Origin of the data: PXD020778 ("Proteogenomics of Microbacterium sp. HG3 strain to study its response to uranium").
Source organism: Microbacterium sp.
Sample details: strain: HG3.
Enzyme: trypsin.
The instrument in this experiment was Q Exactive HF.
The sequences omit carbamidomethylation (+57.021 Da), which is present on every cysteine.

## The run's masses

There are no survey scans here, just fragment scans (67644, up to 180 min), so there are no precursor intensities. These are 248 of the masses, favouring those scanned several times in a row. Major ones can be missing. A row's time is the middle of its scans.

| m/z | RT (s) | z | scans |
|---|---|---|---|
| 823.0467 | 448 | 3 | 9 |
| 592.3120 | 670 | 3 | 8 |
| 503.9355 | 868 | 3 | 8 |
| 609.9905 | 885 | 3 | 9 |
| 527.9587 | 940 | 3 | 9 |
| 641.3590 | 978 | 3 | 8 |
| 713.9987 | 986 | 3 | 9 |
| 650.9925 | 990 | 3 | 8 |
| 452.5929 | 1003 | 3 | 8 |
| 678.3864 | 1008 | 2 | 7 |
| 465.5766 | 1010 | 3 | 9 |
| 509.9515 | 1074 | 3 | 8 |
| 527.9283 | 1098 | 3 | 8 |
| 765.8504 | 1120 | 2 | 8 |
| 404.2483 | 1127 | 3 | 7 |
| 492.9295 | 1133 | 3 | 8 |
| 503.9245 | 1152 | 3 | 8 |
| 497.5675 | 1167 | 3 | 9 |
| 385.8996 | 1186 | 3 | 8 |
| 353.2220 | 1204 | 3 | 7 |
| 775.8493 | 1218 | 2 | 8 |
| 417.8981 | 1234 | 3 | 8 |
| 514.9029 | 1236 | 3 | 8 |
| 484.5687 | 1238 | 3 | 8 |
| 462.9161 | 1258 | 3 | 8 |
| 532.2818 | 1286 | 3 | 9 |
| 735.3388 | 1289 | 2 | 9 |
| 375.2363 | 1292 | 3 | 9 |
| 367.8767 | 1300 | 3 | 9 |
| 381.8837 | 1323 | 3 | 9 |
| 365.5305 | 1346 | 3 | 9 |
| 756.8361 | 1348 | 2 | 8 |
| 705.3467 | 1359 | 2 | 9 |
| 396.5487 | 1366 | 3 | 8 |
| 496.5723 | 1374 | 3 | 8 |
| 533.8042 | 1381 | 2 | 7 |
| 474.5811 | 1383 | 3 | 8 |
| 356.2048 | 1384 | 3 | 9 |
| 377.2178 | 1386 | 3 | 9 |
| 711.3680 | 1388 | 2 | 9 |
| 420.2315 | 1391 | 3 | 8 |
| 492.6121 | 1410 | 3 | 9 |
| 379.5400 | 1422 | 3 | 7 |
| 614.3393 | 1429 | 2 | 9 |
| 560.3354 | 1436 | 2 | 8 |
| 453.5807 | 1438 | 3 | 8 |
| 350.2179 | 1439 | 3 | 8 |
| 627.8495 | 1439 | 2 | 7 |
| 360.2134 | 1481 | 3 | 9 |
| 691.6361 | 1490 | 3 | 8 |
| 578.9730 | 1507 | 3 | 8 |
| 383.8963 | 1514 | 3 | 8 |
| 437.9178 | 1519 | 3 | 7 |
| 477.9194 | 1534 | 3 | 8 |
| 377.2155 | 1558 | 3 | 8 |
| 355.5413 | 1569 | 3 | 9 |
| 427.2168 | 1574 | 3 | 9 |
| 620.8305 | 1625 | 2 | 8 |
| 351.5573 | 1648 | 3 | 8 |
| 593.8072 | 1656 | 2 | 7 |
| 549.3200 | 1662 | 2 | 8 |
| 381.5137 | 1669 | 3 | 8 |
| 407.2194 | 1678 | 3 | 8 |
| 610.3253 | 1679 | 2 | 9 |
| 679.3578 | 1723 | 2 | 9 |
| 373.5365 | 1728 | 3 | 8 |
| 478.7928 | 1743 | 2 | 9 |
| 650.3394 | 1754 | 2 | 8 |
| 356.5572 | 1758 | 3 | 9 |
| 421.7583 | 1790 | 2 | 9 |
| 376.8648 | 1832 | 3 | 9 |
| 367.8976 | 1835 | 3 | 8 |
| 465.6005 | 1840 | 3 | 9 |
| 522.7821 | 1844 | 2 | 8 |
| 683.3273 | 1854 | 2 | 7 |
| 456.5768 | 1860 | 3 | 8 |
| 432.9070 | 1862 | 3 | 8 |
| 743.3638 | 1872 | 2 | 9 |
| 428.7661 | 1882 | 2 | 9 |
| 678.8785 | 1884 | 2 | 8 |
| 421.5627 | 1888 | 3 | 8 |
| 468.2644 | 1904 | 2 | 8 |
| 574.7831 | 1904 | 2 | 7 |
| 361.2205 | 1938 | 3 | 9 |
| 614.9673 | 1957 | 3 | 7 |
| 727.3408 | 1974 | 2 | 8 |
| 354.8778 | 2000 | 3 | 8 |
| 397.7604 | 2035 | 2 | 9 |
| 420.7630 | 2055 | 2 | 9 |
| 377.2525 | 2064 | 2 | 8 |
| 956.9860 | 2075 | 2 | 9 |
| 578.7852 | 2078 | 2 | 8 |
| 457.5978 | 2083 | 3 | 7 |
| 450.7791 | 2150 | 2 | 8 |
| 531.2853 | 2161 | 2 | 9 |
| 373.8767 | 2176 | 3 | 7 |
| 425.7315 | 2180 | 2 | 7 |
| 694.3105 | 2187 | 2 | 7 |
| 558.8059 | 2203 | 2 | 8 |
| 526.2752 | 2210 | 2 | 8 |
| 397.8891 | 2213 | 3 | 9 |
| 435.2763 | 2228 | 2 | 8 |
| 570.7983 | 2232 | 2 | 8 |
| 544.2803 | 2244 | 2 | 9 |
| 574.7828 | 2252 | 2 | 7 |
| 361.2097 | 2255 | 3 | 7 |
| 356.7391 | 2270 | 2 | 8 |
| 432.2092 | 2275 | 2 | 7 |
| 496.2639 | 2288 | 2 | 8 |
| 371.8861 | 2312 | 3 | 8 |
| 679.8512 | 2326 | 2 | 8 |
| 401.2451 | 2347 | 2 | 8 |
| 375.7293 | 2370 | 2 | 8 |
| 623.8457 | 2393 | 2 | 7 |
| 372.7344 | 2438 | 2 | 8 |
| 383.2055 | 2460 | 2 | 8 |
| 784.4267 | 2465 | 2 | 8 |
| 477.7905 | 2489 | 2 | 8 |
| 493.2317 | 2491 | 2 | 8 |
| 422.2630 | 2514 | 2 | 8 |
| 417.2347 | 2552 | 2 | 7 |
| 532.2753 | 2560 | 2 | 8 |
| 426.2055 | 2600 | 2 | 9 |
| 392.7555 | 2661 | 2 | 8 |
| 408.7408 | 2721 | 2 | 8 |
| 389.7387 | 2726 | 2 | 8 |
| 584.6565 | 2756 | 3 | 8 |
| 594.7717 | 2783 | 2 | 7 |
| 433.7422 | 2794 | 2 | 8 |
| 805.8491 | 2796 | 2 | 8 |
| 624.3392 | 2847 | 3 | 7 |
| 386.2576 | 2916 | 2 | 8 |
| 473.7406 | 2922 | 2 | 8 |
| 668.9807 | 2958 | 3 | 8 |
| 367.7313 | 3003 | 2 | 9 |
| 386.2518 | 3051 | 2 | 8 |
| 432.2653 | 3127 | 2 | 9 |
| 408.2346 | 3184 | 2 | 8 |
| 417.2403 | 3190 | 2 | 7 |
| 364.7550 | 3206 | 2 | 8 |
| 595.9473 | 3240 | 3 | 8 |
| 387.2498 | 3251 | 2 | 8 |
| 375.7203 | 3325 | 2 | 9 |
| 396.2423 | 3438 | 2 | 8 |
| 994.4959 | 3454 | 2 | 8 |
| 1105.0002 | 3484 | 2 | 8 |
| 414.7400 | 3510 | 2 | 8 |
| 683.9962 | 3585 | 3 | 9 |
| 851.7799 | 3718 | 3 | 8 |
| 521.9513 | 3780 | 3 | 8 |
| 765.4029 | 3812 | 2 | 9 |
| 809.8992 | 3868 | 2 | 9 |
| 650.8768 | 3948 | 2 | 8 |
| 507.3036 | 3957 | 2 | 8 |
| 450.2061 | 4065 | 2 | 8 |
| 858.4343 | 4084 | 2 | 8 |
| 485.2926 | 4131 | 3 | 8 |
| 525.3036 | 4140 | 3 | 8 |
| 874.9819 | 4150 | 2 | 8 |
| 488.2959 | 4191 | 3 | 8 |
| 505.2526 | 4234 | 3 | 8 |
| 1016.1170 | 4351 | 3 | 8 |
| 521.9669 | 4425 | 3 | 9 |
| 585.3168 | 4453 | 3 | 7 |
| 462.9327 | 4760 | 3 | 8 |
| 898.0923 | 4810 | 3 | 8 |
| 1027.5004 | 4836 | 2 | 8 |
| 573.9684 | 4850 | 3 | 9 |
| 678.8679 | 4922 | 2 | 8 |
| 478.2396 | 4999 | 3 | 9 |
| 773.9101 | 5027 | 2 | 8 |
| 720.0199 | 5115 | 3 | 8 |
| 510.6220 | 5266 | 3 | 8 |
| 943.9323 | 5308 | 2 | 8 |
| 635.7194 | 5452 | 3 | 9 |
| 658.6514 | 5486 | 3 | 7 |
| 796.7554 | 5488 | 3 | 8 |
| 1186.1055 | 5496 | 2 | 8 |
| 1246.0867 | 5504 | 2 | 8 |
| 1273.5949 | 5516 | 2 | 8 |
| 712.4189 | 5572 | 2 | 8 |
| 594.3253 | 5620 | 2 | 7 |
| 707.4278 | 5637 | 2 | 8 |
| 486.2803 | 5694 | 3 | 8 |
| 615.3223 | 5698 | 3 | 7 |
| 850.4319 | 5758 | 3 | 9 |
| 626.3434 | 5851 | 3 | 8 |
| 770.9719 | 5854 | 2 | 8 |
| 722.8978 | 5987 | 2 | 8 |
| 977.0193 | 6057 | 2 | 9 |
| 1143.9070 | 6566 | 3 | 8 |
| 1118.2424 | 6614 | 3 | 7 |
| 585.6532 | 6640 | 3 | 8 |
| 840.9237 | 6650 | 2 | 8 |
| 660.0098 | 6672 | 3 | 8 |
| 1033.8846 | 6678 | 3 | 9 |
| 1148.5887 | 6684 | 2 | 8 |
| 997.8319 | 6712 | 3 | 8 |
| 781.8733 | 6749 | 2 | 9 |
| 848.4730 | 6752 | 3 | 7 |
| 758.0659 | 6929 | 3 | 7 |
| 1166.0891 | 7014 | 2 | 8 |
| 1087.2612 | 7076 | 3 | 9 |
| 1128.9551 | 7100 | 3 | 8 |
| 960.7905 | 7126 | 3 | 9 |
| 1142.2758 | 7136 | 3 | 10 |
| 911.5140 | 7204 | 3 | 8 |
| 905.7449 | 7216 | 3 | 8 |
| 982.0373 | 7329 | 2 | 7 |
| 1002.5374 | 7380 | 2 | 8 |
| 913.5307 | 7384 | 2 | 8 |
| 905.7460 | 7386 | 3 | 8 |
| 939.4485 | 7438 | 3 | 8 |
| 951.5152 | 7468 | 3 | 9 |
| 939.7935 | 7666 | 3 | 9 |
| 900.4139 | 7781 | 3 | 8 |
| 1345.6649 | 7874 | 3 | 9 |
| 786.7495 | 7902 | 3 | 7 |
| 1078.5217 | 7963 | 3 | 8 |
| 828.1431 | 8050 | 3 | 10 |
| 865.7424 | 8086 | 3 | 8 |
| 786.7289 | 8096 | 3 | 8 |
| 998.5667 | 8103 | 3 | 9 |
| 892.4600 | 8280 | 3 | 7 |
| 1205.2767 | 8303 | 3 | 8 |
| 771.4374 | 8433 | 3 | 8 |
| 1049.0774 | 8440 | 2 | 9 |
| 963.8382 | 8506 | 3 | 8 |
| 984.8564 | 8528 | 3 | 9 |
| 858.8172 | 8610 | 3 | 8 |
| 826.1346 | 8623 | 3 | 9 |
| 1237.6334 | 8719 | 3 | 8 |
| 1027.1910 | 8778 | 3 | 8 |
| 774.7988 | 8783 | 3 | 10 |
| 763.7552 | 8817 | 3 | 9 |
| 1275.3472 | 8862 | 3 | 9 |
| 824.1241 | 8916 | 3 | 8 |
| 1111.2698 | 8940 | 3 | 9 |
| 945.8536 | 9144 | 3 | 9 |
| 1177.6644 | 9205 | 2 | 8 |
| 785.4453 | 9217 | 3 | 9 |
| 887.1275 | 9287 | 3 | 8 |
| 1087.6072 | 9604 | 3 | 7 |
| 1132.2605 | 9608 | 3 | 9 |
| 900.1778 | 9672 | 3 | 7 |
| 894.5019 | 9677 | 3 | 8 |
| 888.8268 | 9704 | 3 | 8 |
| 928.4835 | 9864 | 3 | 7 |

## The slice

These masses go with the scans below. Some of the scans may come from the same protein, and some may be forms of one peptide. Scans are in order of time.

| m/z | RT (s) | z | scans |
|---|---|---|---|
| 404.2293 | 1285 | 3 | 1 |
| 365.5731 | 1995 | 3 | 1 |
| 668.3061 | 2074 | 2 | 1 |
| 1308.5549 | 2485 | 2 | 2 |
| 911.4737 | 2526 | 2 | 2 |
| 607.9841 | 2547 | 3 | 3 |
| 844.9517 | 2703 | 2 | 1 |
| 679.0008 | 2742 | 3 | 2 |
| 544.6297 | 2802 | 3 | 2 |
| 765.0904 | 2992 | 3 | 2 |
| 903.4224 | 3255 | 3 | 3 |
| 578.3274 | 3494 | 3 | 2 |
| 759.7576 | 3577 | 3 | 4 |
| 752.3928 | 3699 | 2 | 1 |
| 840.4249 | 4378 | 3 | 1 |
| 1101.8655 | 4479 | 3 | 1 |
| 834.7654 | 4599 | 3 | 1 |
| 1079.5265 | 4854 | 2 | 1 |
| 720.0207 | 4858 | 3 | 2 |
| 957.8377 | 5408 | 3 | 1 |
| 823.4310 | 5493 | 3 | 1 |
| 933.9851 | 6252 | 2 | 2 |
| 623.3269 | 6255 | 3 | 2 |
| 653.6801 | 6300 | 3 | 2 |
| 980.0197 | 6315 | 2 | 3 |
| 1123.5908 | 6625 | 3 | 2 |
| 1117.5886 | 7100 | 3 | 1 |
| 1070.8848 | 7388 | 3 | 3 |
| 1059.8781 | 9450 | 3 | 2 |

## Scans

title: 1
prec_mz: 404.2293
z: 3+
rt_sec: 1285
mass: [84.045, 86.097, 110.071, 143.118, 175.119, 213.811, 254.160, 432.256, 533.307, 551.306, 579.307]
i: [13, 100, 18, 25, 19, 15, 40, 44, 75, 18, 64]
Matched peaks: imm(L/I) = 86.097; y(1) = 175.119; b(2) = 254.160; y(4) = 432.256; y(5) = 533.307; b(5) = 579.307
Peptide call: PRPPMVTSGLR [0.99]
Protein: Serine hydroxymethyltransferase (NMQ05_05625, A0ACD4B882, Microbacterium maritypicum)

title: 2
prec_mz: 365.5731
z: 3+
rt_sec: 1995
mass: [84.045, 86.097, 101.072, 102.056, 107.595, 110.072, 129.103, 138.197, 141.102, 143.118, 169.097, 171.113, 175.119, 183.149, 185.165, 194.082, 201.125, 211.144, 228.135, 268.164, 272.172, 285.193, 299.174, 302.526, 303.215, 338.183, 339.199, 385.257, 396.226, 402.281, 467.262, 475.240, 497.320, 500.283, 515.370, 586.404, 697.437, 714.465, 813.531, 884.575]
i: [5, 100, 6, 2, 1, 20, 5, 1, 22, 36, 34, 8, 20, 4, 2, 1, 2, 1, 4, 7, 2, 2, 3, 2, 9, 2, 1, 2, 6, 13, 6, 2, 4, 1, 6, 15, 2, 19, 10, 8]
Matched peaks: imm(Q-17) = 84.045; imm(L/I) = 86.097; imm(Q) = 101.072; int. PA-28 = 141.102; int. AV-28 = 143.118; int. PA = 169.097; int. AV = 171.113; y(1) = 175.119; a(2) = 183.149; b(2) = 211.144; int. VQ = 228.135; int. PAV = 268.164; y(5)-17^2 = 285.193; int. AVQ = 299.174; y(2) = 303.215; y(3)-17 = 385.257; int. PAVQ = 396.226; y(3) = 402.281; int. PAVQA = 467.262; y(4) = 515.370; y(5) = 586.404; y(6)-17 = 697.437; y(6) = 714.465; y(7) = 813.531; y(8) = 884.575
Peptide call: IPAVQALVKR [0.99]
Protein: Chaperone protein DnaK (dnaK_1, A0A4Y4B509, Microbacterium maritypicum)

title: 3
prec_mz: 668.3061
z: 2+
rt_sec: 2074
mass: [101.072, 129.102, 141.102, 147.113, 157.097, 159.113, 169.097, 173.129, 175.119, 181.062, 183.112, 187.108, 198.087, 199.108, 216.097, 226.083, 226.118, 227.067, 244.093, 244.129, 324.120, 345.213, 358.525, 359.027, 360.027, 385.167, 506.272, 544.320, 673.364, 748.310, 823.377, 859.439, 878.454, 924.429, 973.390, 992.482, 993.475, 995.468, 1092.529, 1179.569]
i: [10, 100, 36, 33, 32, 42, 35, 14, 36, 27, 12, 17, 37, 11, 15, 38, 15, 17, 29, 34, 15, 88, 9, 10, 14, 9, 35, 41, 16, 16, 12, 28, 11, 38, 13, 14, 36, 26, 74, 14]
Matched peaks: a(1) = 101.072; y(1)-18 = 129.102; y(1) = 147.113; a(2) = 216.097; b(2)-18 = 226.083; b(2)-17 = 227.067; b(2) = 244.093; b(3)-17 = 324.120; y(3) = 345.213; y(7) = 823.377; y(8) = 924.429; b(9)-18 = 973.390; y(9) = 995.468; y(10) = 1092.529
Peptide call: QDPATDTFDPTK [0.99]

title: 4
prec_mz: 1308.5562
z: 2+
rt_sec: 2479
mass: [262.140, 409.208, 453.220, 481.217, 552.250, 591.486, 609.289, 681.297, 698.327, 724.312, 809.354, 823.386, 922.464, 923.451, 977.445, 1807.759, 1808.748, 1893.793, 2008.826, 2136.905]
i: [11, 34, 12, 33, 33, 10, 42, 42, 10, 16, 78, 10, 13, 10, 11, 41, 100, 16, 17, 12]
Matched peaks: y(2) = 262.140; y(3) = 409.208; a(5) = 453.220; b(5) = 481.217; b(6) = 552.250; y(5) = 609.289; b(7) = 681.297; y(6) = 724.312; b(8) = 809.354; y(7) = 823.386; y(8) = 922.464; b(10) = 977.445; y(16) = 1807.759
Peptide call: ANASHAEQPAQDDEDDVVDAEFDK [0.90]
Protein: Chaperone protein DnaK (dnaK_1, A0A4Y4B509, Microbacterium maritypicum)

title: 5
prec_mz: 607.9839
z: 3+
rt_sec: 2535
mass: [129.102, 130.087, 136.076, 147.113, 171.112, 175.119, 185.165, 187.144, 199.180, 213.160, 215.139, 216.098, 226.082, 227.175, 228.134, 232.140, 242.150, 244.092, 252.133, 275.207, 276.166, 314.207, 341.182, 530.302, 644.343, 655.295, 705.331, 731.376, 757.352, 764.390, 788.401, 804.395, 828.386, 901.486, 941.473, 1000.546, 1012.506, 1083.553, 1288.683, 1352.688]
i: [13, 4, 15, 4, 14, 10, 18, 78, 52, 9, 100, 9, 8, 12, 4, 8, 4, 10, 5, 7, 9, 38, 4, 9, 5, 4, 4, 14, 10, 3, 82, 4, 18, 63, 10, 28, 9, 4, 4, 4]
Matched peaks: y(1)-18 = 129.102; y(1)-17 = 130.087; imm(Y) = 136.076; y(1) = 147.113; a(2) = 199.180; b(2) = 227.175; y(2) = 275.207; int. PTAA = 341.182; y(6) = 757.352; y(7)-64 = 764.390; y(7) = 828.386; y(8) = 941.473; y(9) = 1012.506; y(10) = 1083.553; y(13)-64 = 1288.683; y(13) = 1352.688
Peptide call: IINEPTAAALAYGM(+15.99)DKK [0.99]
Protein: Chaperone protein DnaK (dnaK_1, A0A4Y4B509, Microbacterium maritypicum)
Probably co-isolated: TLVLGSNGQLGR [z=2] - y(1) = 175.119; b(2) = 215.139; y(2) = 232.140; b(3) = 314.207; y(5) = 530.302; y(6) = 644.343; y(7) = 731.376; y(8) = 788.401; y(9) = 901.486; y(10) = 1000.546

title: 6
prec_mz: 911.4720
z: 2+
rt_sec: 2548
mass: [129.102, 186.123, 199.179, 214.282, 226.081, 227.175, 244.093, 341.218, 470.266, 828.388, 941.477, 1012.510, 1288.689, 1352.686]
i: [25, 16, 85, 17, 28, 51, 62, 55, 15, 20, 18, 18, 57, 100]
The same neutral mass as scan 5, in a different charge state and at about the same time. Recurring here: that scan's b(2), y(7), y(8), y(9) and y(13).
Matched peaks: y(1)-18 = 129.102; a(2) = 199.179; int. NE-18 = 226.081; b(2) = 227.175; int. NE = 244.093; b(3) = 341.218; b(4) = 470.266; y(7) = 828.388; y(8) = 941.477; y(9) = 1012.510; y(13)-64 = 1288.689; y(13) = 1352.686
Peptide call: IINEPTAAALAYGM(+15.99)DKK [0.90]
Protein: Chaperone protein DnaK (dnaK_1, A0A4Y4B509, Microbacterium maritypicum)

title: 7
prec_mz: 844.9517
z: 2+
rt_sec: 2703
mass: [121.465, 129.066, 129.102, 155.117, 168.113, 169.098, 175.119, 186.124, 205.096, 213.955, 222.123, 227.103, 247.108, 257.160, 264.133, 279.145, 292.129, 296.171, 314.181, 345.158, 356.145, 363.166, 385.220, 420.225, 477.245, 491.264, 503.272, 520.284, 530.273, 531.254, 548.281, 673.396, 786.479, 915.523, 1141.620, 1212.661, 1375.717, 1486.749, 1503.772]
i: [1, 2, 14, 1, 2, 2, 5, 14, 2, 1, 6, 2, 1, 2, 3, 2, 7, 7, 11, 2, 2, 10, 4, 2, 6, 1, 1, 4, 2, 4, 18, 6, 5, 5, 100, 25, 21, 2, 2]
Matched peaks: b(2)-18 = 168.113; b(2)-17 = 169.098; y(1) = 175.119; b(2) = 186.124; int. PE = 227.103; int. KQ = 257.160; int. QY-28 = 264.133; int. QY = 292.129; b(3)-18 = 296.171; b(3) = 314.181; int. PEE = 356.145; int. QYA = 363.166; int. KQY = 420.225; b(4) = 477.245; int. KQYA = 491.264; a(5) = 520.284; b(5)-18 = 530.273; b(5)-17 = 531.254; b(5) = 548.281; y(6) = 673.396; y(7) = 786.479; y(8) = 915.523; y(10) = 1141.620; y(11) = 1212.661; y(12) = 1375.717; y(13)-17 = 1486.749; y(13) = 1503.772
Peptide call: GKQYAPEEISAQVLR [0.99]
Protein: Chaperone protein DnaK (dnaK_1, A0A4Y4B509, Microbacterium maritypicum)

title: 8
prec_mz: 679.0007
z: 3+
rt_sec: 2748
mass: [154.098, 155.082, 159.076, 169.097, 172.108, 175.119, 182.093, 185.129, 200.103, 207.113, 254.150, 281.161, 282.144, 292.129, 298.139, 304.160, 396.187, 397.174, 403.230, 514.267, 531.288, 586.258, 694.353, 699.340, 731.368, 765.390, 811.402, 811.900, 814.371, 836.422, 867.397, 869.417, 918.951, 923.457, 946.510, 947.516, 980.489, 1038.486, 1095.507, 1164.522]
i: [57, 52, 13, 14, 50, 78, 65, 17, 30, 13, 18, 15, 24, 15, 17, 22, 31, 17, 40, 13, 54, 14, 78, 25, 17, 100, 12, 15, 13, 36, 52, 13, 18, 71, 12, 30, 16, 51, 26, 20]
Matched peaks: int. SA = 159.076; a(2) = 172.108; y(1) = 175.119; b(2)-18 = 182.093; b(2) = 200.103; b(3)-18 = 281.161; b(3)-17 = 282.144; int. YQ = 292.129; y(2) = 304.160; b(4)-18 = 396.187; b(4)-17 = 397.174; y(3) = 403.230; y(4)-17 = 514.267; y(4) = 531.288; y(5) = 694.353; y(6) = 765.390; y(14)^2 = 811.402; y(14)^2 isotope = 811.900; y(7) = 836.422; b(8)-17 = 867.397; y(8) = 923.457; b(9)-17 = 980.489; y(9) = 1038.486; b(10)-17 = 1095.507
Peptide call: QAVDARNELDSAAYQVER [0.99]
Protein: Chaperone protein DnaK (dnaK_1, A0A4Y4B509, Microbacterium maritypicum)

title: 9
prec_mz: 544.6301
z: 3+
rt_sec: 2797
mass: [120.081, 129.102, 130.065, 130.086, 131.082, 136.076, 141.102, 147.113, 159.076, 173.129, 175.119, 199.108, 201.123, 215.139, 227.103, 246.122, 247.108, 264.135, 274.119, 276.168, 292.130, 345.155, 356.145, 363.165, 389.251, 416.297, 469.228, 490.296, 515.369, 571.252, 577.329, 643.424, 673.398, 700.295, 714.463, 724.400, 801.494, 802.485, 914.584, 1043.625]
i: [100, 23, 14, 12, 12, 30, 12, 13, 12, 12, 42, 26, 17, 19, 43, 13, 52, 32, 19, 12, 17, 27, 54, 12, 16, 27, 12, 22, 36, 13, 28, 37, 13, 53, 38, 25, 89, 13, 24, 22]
Matched peaks: y(1)-18 = 129.102; y(1)-17 = 130.086; int. SA-28 = 131.082; imm(Y) = 136.076; y(1) = 147.113; int. SA = 159.076; int. IS-28 = 173.129; int. PE-28 = 199.108; int. IS = 201.123; int. PE = 227.103; a(2) = 264.135; b(2)-18 = 274.119; b(2) = 292.130; b(3)-18 = 345.155; int. PEE = 356.145; b(3) = 363.165; y(3) = 416.297; int. PEEI = 469.228; y(4) = 515.369; b(5)-18 = 571.252; y(5) = 643.424; b(6)-18 = 700.295; y(6) = 714.463; y(7) = 801.494; y(8) = 914.584; y(9) = 1043.625
Peptide call: QYAPEEISAQVLRK [0.99]
Protein: Chaperone protein DnaK (dnaK_1, A0A4Y4B509, Microbacterium maritypicum)

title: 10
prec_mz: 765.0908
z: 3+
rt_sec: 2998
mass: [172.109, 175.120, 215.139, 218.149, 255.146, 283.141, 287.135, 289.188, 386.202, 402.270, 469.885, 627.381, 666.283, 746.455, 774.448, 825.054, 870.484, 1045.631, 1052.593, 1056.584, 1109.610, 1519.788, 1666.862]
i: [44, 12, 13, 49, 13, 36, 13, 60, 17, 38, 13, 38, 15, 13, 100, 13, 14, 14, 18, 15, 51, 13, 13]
Matched peaks: y(2) = 218.149; int. PGQ = 283.141; int. NTA = 287.135; y(3) = 289.188; int. NTAV = 386.202; y(4) = 402.270; b(6) = 627.381; a(7) = 746.455; b(7) = 774.448; y(10) = 1052.593; b(10) = 1056.584; y(11) = 1109.610; y(15) = 1519.788; y(16) = 1666.862
Peptide call: KINTAVFPGQQGGPLM(+15.99)HVIAAK [0.90]
Protein: Serine hydroxymethyltransferase (NMQ05_05625, A0ACD4B882, Microbacterium maritypicum)

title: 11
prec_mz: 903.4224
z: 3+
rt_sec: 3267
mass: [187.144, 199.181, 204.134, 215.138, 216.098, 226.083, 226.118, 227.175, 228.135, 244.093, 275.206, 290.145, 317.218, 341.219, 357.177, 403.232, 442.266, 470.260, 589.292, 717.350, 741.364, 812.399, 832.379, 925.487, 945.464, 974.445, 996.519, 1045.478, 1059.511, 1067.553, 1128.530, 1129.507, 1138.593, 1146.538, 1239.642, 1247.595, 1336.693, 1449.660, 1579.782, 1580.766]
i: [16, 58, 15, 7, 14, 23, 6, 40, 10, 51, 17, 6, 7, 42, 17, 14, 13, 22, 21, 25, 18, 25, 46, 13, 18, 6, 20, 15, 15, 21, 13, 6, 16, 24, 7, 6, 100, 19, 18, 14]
Matched peaks: b(2)-18 = 226.118; y(2) = 290.145; int. LDQ = 357.177; y(3) = 403.232; y(5) = 589.292; y(6) = 717.350; y(7) = 832.379; y(8) = 945.464; b(10) = 1045.478; y(9) = 1059.511; b(11)-18 = 1128.530; b(11)-17 = 1129.507; b(11) = 1146.538; y(11) = 1247.595; y(13) = 1449.660
Peptide call: DKDTGTEQGITISDTSNLDQGEIDR [0.90]
Protein: Chaperone protein DnaK (dnaK_1, A0A4Y4B509, Microbacterium maritypicum)

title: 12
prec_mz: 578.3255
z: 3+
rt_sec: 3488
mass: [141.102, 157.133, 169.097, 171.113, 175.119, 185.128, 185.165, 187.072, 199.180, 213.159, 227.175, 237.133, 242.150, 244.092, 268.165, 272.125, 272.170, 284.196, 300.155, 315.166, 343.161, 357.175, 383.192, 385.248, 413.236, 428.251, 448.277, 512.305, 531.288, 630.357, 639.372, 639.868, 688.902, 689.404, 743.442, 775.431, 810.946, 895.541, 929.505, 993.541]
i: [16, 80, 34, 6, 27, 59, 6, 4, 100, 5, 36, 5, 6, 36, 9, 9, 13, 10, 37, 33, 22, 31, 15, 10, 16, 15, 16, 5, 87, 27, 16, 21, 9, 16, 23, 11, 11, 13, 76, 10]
Matched peaks: a(2) = 157.133; y(1) = 175.119; b(2) = 185.128; b(3) = 242.150; int. AGD = 244.092; int. VPA = 268.165; int. GDV = 272.125; y(2) = 272.170; int. AGDV = 343.161; b(4) = 357.175; int. DVPA = 383.192; y(8)^2 = 448.277; y(12)-18^2 = 630.357; y(12)^2 = 639.372; y(12)^2 isotope = 639.868; y(13)^2 = 688.902; y(8) = 895.541; y(9)-17 = 993.541
Peptide call: IAGDVPAVDSPIGRLPR [0.85]; else VAGEVPAVDSPIGRLPR [0.05]

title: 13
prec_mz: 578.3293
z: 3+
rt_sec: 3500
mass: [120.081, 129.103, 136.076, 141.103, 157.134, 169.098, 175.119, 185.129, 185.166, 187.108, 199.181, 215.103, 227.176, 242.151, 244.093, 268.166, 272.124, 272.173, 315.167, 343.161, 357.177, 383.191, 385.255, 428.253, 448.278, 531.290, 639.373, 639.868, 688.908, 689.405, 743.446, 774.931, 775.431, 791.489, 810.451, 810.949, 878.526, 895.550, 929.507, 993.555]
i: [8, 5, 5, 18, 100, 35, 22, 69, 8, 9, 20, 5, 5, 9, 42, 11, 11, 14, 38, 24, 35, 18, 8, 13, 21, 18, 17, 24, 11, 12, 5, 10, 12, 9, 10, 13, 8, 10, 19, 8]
Same precursor as scan 12 and at about the same time. Shared peaks include scan 12's b(3), b(4), y(1), y(2), y(8), y(8)^2, y(12)^2 and y(13)^2.
Matched peaks: int. PA-28 = 141.103; a(2) = 157.134; int. PA = 169.098; y(1) = 175.119; b(2) = 185.129; int. DV-28 = 187.108; int. DV = 215.103; b(3) = 242.151; int. AGD = 244.093; int. VPA = 268.166; int. GDV = 272.124; y(2) = 272.173; int. AGDV = 343.161; b(4) = 357.177; int. DVPA = 383.191; y(3) = 385.255; y(8)^2 = 448.278; y(12)^2 = 639.373; y(13)^2 = 688.908; y(13)^2 isotope = 689.405; y(15)^2 = 774.931; y(15)^2 isotope = 775.431; y(7)-17 = 791.489; y(16)^2 = 810.451; y(16)^2 isotope = 810.949; y(8)-17 = 878.526; y(8) = 895.550; y(9)-17 = 993.555
Peptide call: IAGDVPAVDSPIGRLPR [0.99]

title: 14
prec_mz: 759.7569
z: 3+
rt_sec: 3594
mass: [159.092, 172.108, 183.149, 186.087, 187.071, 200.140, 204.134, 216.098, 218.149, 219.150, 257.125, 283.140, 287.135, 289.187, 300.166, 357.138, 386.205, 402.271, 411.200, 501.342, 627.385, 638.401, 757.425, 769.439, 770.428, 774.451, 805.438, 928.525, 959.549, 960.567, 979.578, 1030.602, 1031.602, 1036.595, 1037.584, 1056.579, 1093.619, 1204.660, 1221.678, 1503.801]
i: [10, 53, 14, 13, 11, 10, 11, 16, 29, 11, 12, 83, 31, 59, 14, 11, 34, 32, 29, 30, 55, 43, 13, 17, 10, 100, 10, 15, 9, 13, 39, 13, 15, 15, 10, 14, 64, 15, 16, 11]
Compared with scan 10, this peptide measures about 16.00 Da lighter. Shared peaks include scan 10's b(6), b(7), b(10), y(2), y(3) and y(4). Shifted by that mass: scan 10's y(10) to 1036.595, y(11) to 1093.619, y(15) to 1503.801.
Matched peaks: int. GQ = 186.087; y(2)-18 = 200.140; int. NT = 216.098; y(2) = 218.149; int. QQ = 257.125; int. PGQ = 283.140; int. NTA = 287.135; y(3) = 289.187; int. NTAV = 386.205; y(4) = 402.271; int. PGQQ = 411.200; y(5) = 501.342; b(6) = 627.385; y(6) = 638.401; b(7)-17 = 757.425; y(7) = 769.439; b(7) = 774.451; b(9) = 928.525; y(9) = 979.578; y(10) = 1036.595; b(10) = 1056.579; y(11) = 1093.619; y(12)-17 = 1204.660; y(12) = 1221.678; y(15) = 1503.801
Peptide call: KINTAVFPGQQGGPLMHVIAAK [0.99]
Protein: Serine hydroxymethyltransferase (NMQ05_05625, A0ACD4B882, Microbacterium maritypicum)

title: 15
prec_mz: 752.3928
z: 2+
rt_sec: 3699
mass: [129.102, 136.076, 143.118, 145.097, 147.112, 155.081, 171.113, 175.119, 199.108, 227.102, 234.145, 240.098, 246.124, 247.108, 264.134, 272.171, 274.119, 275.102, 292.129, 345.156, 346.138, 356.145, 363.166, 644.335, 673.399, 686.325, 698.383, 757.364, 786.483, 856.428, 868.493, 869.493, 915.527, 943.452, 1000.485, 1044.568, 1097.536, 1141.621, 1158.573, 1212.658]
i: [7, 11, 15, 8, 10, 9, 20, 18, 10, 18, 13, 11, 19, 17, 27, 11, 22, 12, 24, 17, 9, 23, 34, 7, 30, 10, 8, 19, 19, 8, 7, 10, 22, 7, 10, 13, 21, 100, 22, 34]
Against scan 9, the neutral mass is about 128.10 Da lighter. Recurring here: scan 9's b(2) and b(3). Shifted by that mass: that scan's y(7) to 673.399 (y(6) here), y(8) to 786.483 (y(7) here), y(9) to 915.527 (y(8) here).
Matched peaks: imm(Y) = 136.076; y(1) = 175.119; int. PE-28 = 199.108; int. PE = 227.102; a(2) = 264.134; b(2)-18 = 274.119; b(2)-17 = 275.102; b(2) = 292.129; b(3)-18 = 345.156; b(3)-17 = 346.138; int. PEE = 356.145; b(3) = 363.166; y(6) = 673.399; y(7) = 786.483; y(8) = 915.527; y(9) = 1044.568; y(10) = 1141.621; y(11) = 1212.658
Peptide call: QYAPEEISAQVLR [0.99]
Protein: Chaperone protein DnaK (dnaK_1, A0A4Y4B509, Microbacterium maritypicum)

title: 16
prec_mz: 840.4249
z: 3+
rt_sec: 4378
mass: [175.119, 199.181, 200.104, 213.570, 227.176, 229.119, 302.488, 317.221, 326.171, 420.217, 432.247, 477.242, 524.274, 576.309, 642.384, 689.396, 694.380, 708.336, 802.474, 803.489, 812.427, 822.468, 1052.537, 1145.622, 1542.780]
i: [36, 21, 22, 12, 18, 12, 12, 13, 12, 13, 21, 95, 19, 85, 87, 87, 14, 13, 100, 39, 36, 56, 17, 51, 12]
Matched peaks: y(1) = 175.119; int. IL-28 = 199.181; b(2) = 200.104; int. IL = 227.176; int. DI = 229.119; y(4) = 420.217; y(5) = 477.242; y(6) = 576.309; y(7) = 689.396; y(8) = 802.474; y(11) = 1145.622
Peptide call: QAMADAKVSENDIDEVILVGGSTR with an M+1 precursor [0.85]; else other [0.15]
Protein: Chaperone protein DnaK (dnaK_1, A0A4Y4B509, Microbacterium maritypicum)

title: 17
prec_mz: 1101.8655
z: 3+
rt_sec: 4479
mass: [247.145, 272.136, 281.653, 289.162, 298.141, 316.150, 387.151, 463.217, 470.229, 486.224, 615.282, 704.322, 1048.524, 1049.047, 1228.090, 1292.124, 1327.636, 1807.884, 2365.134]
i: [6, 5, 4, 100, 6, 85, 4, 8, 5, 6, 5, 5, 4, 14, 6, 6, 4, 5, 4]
Matched peaks: int. VF = 247.145; y(2)-17 = 272.136; y(2) = 289.162; b(3)-18 = 298.141; b(3) = 316.150; b(4) = 463.217; b(7)-18 = 704.322; y(19)^2 = 1048.524
Peptide call: SEVFSTAEDNQPSVEIVVLQGERENAADNR [0.60]; else other [0.40]
Protein: Chaperone protein DnaK (dnaK_1, A0A4Y4B509, Microbacterium maritypicum), if the peptide is right

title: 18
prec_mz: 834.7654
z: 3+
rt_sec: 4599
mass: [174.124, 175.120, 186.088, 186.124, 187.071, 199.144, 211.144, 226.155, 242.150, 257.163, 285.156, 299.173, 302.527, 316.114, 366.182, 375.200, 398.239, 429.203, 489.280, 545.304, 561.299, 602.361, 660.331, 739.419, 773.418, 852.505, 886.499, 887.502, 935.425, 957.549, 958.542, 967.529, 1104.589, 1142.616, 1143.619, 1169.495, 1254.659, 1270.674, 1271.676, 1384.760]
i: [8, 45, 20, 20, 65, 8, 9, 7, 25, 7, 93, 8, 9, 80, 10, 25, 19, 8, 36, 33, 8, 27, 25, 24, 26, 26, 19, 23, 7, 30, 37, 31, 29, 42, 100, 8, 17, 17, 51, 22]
Matched peaks: y(1) = 175.120; b(2) = 187.071; b(3) = 316.114; b(4) = 429.203; y(4) = 489.280; y(5) = 602.361; y(6) = 739.419; y(7) = 852.505; y(8) = 967.529; y(9) = 1104.589
Peptide call: DAEIDGKQAEDLLHDIHITVNR [0.90]
Protein: Serine hydroxymethyltransferase (NMQ05_05625, A0ACD4B882, Microbacterium maritypicum)
Probably co-isolated: VGQLQGQALLDGLAER [z=2] - b(3) = 285.156; y(3) = 375.200; b(4) = 398.239; y(5) = 545.304; y(6) = 660.331; y(7) = 773.418; y(8) = 886.499; y(11) = 1142.616; y(12) = 1270.674

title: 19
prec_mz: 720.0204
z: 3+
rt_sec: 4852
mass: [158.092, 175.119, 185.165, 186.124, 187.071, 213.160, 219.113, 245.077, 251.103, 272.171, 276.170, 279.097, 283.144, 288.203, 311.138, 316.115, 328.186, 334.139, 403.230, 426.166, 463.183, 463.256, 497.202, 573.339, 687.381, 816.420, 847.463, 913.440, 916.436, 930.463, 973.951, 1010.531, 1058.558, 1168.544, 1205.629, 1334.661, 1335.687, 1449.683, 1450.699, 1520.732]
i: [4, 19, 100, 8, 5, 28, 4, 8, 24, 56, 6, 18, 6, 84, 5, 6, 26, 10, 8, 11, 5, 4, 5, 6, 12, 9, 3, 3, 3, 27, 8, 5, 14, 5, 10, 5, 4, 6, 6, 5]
Matched peaks: y(1)-17 = 158.092; y(1) = 175.119; a(2) = 185.165; int. AD = 187.071; b(2) = 213.160; int. FA = 219.113; int. DE = 245.077; int. DY-28 = 251.103; int. FK = 276.170; int. DY = 279.097; int. YF-28 = 283.144; y(2) = 288.203; int. YF = 311.138; int. ADE = 316.115; b(3) = 328.186; int. FAD = 334.139; y(3) = 403.230; int. DYF = 426.166; int. FADE = 463.183; int. DYFA = 497.202; y(5) = 573.339; y(6) = 687.381; y(7) = 816.420; y(8)-17 = 913.440; y(8) = 930.463; y(9) = 1058.558; y(10) = 1205.629; y(11) = 1334.661; y(12) = 1449.683; y(12) isotope = 1450.699; y(13) = 1520.732
Peptide call: LVDYFADEFKNENGIDLR [0.99]
Protein: Chaperone protein DnaK (dnaK_1, A0A4Y4B509, Microbacterium maritypicum)

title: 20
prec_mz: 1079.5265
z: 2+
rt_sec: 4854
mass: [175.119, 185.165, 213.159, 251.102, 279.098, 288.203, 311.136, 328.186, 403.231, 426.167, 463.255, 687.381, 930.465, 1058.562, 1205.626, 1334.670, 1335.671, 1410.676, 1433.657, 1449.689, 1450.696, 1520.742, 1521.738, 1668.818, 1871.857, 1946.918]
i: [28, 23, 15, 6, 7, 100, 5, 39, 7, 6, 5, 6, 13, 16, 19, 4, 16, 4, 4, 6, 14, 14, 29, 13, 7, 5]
Same neutral mass as scan 19, at another charge and at about the same time. Recurring here: scan 19's y(3), y(6), y(8), y(9), y(10), y(11), y(12) and y(13).
Matched peaks: y(1) = 175.119; a(2) = 185.165; b(2) = 213.159; int. DY-28 = 251.102; int. DY = 279.098; y(2) = 288.203; b(3) = 328.186; y(3) = 403.231; int. DYF = 426.167; y(6) = 687.381; y(8) = 930.465; y(9) = 1058.562; y(10) = 1205.626; y(11) = 1334.670; y(12) = 1449.689; y(13) = 1520.742
Peptide call: LVDYFADEFKNENGIDLR [0.99]
Protein: Chaperone protein DnaK (dnaK_1, A0A4Y4B509, Microbacterium maritypicum)

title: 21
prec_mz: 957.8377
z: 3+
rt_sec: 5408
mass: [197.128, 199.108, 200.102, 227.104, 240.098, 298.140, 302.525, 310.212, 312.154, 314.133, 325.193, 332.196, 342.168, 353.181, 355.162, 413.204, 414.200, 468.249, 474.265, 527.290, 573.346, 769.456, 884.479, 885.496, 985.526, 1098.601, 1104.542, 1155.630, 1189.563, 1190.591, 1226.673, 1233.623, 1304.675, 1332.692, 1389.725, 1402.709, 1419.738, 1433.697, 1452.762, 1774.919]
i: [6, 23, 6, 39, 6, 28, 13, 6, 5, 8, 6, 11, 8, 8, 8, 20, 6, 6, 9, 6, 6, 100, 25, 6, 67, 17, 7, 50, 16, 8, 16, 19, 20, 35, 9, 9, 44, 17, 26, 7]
Matched peaks: int. PV = 197.128; int. PE-28 = 199.108; int. PE = 227.104; int. PEA = 298.140; int. DPV = 312.154; int. SPE = 314.133; b(3) = 332.196; int. PEAG = 355.162; int. VSPE = 413.204; y(4) = 474.265; y(7) = 769.456; y(8) = 884.479; y(9) = 985.526; y(10) = 1098.601; y(11) = 1155.630; b(23)-18^2 = 1190.591; y(12) = 1226.673; b(11) = 1233.623; b(12) = 1332.692; b(13)-17 = 1402.709; b(13) = 1419.738; y(14) = 1452.762
Peptide call: IAFFPDRAESVVSPEAGITDPVVAVER [0.90]

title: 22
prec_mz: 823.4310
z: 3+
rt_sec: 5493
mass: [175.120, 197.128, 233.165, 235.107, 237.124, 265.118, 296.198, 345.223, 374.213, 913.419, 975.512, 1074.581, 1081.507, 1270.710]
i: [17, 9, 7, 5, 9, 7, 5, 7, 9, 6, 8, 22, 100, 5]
Matched peaks: y(1) = 175.120; int. VP = 197.128; a(2) = 233.165; int. AY = 235.107; y(3) = 374.213; y(7) = 913.419; b(9) = 975.512; b(10) = 1074.581; y(9) = 1081.507; b(12)-18 = 1270.710
Peptide call: FLGEKVTEAVITVPAYFNDAQR [0.90]
Protein: Chaperone protein DnaK (dnaK_1, A0A4Y4B509, Microbacterium maritypicum)

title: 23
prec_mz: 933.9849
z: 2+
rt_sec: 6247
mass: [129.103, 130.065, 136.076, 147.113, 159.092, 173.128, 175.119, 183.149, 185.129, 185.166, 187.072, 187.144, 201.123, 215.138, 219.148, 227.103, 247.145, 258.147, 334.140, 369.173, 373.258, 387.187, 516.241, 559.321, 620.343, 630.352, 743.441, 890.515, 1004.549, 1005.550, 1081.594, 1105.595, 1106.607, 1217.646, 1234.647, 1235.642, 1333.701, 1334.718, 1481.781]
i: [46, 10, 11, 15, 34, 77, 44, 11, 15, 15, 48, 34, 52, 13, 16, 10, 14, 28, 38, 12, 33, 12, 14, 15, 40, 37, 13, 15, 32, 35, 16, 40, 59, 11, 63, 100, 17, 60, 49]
Matched peaks: a(2) = 173.128; y(1) = 175.119; int. LA = 185.129; int. GE = 187.072; b(2) = 201.123; int. FV-28 = 219.148; int. FV = 247.145; b(3) = 258.147; int. GEF = 334.140; b(4)-18 = 369.173; y(3) = 373.258; b(4) = 387.187; b(5)-18 = 516.241; y(5) = 559.321; y(6) = 630.352; y(7) = 743.441; y(8) = 890.515; y(9) = 1004.549; y(9) isotope = 1005.550; y(10) = 1105.595; y(11) = 1234.647; y(12) = 1333.701
Peptide call: SLGEFVETNFLAADVVR [0.99]

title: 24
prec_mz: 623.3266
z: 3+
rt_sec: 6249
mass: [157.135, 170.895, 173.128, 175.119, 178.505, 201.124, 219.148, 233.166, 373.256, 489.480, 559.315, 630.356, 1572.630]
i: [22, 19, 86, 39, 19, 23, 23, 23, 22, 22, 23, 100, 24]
Matched peaks: a(2) = 173.128; y(1) = 175.119; b(2) = 201.124; y(3) = 373.256; y(5) = 559.315; y(6) = 630.356
Peptide call: SLGEFVETNFLAADVVR with an M+1 precursor [0.90]

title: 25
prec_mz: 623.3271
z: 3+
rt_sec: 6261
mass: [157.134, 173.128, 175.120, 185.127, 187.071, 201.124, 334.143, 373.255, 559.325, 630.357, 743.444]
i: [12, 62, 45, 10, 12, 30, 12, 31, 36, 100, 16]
Matched peaks: a(2) = 173.128; y(1) = 175.120; int. GE = 187.071; b(2) = 201.124; int. GEF = 334.143; y(3) = 373.255; y(5) = 559.325; y(6) = 630.357; y(7) = 743.444
Peptide call: SLGEFVETNFLAADVVR with an M+1 precursor [0.90]

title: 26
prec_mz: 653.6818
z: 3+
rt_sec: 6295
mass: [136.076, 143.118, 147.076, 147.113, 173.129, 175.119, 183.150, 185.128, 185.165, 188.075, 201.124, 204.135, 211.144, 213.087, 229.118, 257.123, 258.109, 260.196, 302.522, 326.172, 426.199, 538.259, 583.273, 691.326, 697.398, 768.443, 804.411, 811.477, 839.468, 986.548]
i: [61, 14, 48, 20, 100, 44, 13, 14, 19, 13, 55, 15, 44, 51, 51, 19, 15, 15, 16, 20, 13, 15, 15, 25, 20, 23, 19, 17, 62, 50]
Matched peaks: imm(Y) = 136.076; y(1) = 147.076; y(2)-18 = 257.123; y(2)-17 = 258.109; int. PDL = 326.172; y(5)-17 = 583.273; b(7) = 697.398; b(8) = 768.443; a(9) = 811.477; b(9) = 839.468; b(10) = 986.548
Peptide call: ARVDALAAAFPLYPDLQQ [0.90]
Protein: Serine hydroxymethyltransferase (NMQ05_05625, A0ACD4B882, Microbacterium maritypicum)

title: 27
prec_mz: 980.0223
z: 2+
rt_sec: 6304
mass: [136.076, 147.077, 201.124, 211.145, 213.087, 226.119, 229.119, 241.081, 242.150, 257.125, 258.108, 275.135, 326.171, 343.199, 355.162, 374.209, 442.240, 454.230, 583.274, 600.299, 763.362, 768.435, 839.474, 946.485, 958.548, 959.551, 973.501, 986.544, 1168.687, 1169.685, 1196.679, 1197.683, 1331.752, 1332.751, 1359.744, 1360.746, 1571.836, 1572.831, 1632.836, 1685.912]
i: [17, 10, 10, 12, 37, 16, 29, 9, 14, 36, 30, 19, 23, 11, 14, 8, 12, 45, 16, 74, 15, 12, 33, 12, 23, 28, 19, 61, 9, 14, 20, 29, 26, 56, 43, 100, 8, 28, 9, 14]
The same neutral mass as scan 26, at another charge and at about the same time. Recurring here: that scan's b(8), b(9), b(10) and y(1).
Matched peaks: imm(Y) = 136.076; y(1) = 147.077; int. DL-28 = 201.124; int. PL = 211.145; int. PD = 213.087; int. DL = 229.119; int. LQ = 242.150; y(2)-18 = 257.125; y(2)-17 = 258.108; y(2) = 275.135; int. PDL = 326.171; int. PLY = 374.209; b(4) = 442.240; int. PDLQ = 454.230; y(5)-17 = 583.274; y(5) = 600.299; y(6) = 763.362; b(8) = 768.435; b(9) = 839.474; a(10) = 958.548; a(10) isotope = 959.551; y(8) = 973.501; b(10) = 986.544; a(12) = 1168.687; b(12) = 1196.679; b(12) isotope = 1197.683; a(13) = 1331.752; b(13) = 1359.744; b(15) = 1571.836; y(15) = 1632.836
Peptide call: ARVDALAAAFPLYPDLQQ [0.99]
Protein: Serine hydroxymethyltransferase (NMQ05_05625, A0ACD4B882, Microbacterium maritypicum)

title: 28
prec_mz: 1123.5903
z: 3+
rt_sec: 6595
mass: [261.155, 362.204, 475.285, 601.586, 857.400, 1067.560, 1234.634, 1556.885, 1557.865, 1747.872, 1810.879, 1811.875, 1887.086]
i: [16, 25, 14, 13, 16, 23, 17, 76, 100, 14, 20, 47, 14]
Matched peaks: y(2) = 261.155; y(3) = 362.204; y(4) = 475.285; b(10) = 1234.634; y(15) = 1556.885; b(15) = 1810.879; b(15) isotope = 1811.875
Peptide call: RQQTFLEM(+15.99)IASENFVPVSVLQSQGSVLTNK with an M+2 precursor [0.55]; else other [0.45]
Protein: Serine hydroxymethyltransferase (NMQ05_05625, A0ACD4B882, Microbacterium maritypicum), if the peptide is right

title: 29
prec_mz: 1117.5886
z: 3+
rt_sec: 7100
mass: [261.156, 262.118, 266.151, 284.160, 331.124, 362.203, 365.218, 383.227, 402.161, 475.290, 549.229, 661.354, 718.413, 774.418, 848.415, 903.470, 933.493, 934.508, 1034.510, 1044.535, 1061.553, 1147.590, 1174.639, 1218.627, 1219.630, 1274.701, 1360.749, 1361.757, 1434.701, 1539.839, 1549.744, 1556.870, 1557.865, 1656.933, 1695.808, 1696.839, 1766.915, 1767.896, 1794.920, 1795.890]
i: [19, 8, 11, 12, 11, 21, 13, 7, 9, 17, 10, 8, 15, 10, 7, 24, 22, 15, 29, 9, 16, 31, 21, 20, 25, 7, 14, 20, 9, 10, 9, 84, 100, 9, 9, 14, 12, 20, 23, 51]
Matched peaks: y(2) = 261.156; int. NF = 262.118; int. PVS-18 = 266.151; int. PVS = 284.160; int. SEN = 331.124; y(3) = 362.203; int. VPVS = 383.227; int. ASEN = 402.161; y(4) = 475.290; b(5) = 661.354; y(7) = 718.413; b(6) = 774.418; b(14)^2 = 848.415; b(7) = 903.470; y(9) = 933.493; b(8) = 1034.510; y(10)-17 = 1044.535; y(10) = 1061.553; b(9) = 1147.590; y(11) = 1174.639; b(10) = 1218.627; b(10) isotope = 1219.630; y(13) = 1360.749; y(13) isotope = 1361.757; b(12) = 1434.701; y(15)-17 = 1539.839; y(15) = 1556.870; y(15) isotope = 1557.865; b(14) = 1695.808; b(15) = 1794.920
Peptide call: RQQTFLEMIASENFVPVSVLQSQGSVLTNK [0.99]
Protein: Serine hydroxymethyltransferase (NMQ05_05625, A0ACD4B882, Microbacterium maritypicum)

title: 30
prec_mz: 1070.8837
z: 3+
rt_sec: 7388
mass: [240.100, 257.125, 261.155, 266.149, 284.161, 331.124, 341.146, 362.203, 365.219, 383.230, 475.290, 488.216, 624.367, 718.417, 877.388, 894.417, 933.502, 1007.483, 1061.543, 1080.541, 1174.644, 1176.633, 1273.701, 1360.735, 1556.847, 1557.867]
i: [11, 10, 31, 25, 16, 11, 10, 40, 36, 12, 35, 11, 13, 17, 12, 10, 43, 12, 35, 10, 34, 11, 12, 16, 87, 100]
Against scan 29, the neutral mass is about 140.11 Da lighter. Shared peaks include that scan's y(3), y(4), y(7), y(9), y(10), y(11), y(13) and y(15). Moved by the same mass: that scan's b(9) to 1007.483 (b(8) here).
Matched peaks: b(2)-17 = 240.100; b(2) = 257.125; y(2) = 261.155; int. PVS-18 = 266.149; int. PVS = 284.161; int. SEN = 331.124; b(3)-17 = 341.146; y(3) = 362.203; int. VPVS = 383.230; y(4) = 475.290; b(4)-17 = 488.216; int. PVSVLQ = 624.367; y(7) = 718.417; b(7)-17 = 877.388; b(7) = 894.417; y(9) = 933.502; b(8) = 1007.483; y(10) = 1061.543; y(11) = 1174.644; y(12) = 1273.701; y(13) = 1360.735; y(15) = 1556.847
Peptide call: QQTFLEM(+15.99)IASENFVPVSVLQSQGSVLTNK [0.90]
Protein: Serine hydroxymethyltransferase (NMQ05_05625, A0ACD4B882, Microbacterium maritypicum)

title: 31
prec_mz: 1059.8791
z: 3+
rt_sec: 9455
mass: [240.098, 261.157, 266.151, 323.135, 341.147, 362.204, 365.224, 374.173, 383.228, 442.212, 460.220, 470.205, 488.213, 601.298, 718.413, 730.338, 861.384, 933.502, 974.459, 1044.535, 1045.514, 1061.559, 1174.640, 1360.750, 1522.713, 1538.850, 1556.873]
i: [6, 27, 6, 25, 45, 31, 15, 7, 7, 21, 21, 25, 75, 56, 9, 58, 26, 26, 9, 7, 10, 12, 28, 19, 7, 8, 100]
Compared with scan 30, the neutral mass is about 33.01 Da lighter. Shared peaks include that scan's y(2), y(3), y(7), y(9), y(10), y(11), y(13) and y(15). Moved by the same mass: that scan's b(7) to 861.384, b(8) to 974.459.
Matched peaks: b(2) = 240.098; y(2) = 261.157; b(3)-18 = 323.135; b(3) = 341.147; y(3) = 362.204; int. LEM = 374.173; int. VPVS = 383.228; a(4) = 460.220; b(4)-18 = 470.205; b(4) = 488.213; b(5) = 601.298; y(7) = 718.413; b(6) = 730.338; b(7) = 861.384; y(9) = 933.502; b(8) = 974.459; y(10)-17 = 1044.535; b(9) = 1045.514; y(10) = 1061.559; y(11) = 1174.640; y(13) = 1360.750; b(13) = 1522.713; y(15)-18 = 1538.850; y(15) = 1556.873
Peptide call: (-17.03)-QQTFLEMIASENFVPVSVLQSQGSVLTNK [0.99]
Protein: Serine hydroxymethyltransferase (NMQ05_05625, A0ACD4B882, Microbacterium maritypicum)

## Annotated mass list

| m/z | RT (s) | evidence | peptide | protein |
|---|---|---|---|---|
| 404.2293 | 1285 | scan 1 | PRPPMVTSGLR | Serine hydroxymethyltransferase (A0ACD4B882) |
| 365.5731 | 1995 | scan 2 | IPAVQALVKR | Chaperone protein DnaK (A0A4Y4B509) |
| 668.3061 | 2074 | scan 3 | QDPATDTFDPTK | - |
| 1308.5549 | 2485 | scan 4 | ANASHAEQPAQDDEDDVVDAEFDK | Chaperone protein DnaK (A0A4Y4B509) |
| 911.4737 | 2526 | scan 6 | IINEPTAAALAYGM(+15.99)DKK | Chaperone protein DnaK (A0A4Y4B509) |
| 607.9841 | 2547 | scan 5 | IINEPTAAALAYGM(+15.99)DKK | Chaperone protein DnaK (A0A4Y4B509) |
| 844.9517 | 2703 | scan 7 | GKQYAPEEISAQVLR | Chaperone protein DnaK (A0A4Y4B509) |
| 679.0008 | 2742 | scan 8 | QAVDARNELDSAAYQVER | Chaperone protein DnaK (A0A4Y4B509) |
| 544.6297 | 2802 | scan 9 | QYAPEEISAQVLRK | Chaperone protein DnaK (A0A4Y4B509) |
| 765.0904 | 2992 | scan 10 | KINTAVFPGQQGGPLM(+15.99)HVIAAK | Serine hydroxymethyltransferase (A0ACD4B882) |
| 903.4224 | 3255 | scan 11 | DKDTGTEQGITISDTSNLDQGEIDR | Chaperone protein DnaK (A0A4Y4B509) |
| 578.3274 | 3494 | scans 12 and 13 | IAGDVPAVDSPIGRLPR | - |
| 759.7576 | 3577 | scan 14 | KINTAVFPGQQGGPLMHVIAAK | Serine hydroxymethyltransferase (A0ACD4B882) |
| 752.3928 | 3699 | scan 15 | QYAPEEISAQVLR | Chaperone protein DnaK (A0A4Y4B509) |
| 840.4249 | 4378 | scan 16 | QAMADAKVSENDIDEVILVGGSTR with an M+1 precursor | Chaperone protein DnaK (A0A4Y4B509) |
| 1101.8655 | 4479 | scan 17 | SEVFSTAEDNQPSVEIVVLQGERENAADNR (uncertain) | Chaperone protein DnaK (A0A4Y4B509), if the peptide is right |
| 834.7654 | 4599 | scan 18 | DAEIDGKQAEDLLHDIHITVNR | Serine hydroxymethyltransferase (A0ACD4B882) |
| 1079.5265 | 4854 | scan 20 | LVDYFADEFKNENGIDLR | Chaperone protein DnaK (A0A4Y4B509) |
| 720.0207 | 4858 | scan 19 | LVDYFADEFKNENGIDLR | Chaperone protein DnaK (A0A4Y4B509) |
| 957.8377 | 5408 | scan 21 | IAFFPDRAESVVSPEAGITDPVVAVER | - |
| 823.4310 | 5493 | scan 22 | FLGEKVTEAVITVPAYFNDAQR | Chaperone protein DnaK (A0A4Y4B509) |
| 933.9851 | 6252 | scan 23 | SLGEFVETNFLAADVVR | - |
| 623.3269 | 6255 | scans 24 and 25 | SLGEFVETNFLAADVVR with an M+1 precursor | - |
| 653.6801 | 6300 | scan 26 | ARVDALAAAFPLYPDLQQ | Serine hydroxymethyltransferase (A0ACD4B882) |
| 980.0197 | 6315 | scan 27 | ARVDALAAAFPLYPDLQQ | Serine hydroxymethyltransferase (A0ACD4B882) |
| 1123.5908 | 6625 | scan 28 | RQQTFLEM(+15.99)IASENFVPVSVLQSQGSVLTNK with an M+2 precursor (uncertain) | Serine hydroxymethyltransferase (A0ACD4B882), if the peptide is right |
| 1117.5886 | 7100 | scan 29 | RQQTFLEMIASENFVPVSVLQSQGSVLTNK | Serine hydroxymethyltransferase (A0ACD4B882) |
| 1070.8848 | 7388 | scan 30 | QQTFLEM(+15.99)IASENFVPVSVLQSQGSVLTNK | Serine hydroxymethyltransferase (A0ACD4B882) |
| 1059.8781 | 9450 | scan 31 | (-17.03)-QQTFLEMIASENFVPVSVLQSQGSVLTNK | Serine hydroxymethyltransferase (A0ACD4B882) |

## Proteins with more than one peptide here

- Scans 1, 10, 14, 18, 26, 27, 29, 30 and 31: 6 peptides of Serine hydroxymethyltransferase (NMQ05_05625, A0ACD4B882, Microbacterium maritypicum). These scans cover residues 27-56, 252-273, 331-352, 359-369 and 407-424 of its 424 residues. Scan 28 may belong here too.
- Scans 2, 4, 5, 6, 7, 8, 9, 11, 15, 16, 19, 20 and 22: 11 peptides of Chaperone protein DnaK (dnaK_1, A0A4Y4B509, Microbacterium maritypicum). These scans cover residues 105-120, 128-149, 166-182, 229-246, 315-348, 484-508, 525-542 and 598-621 of its 621 residues. Scan 17 may belong here too.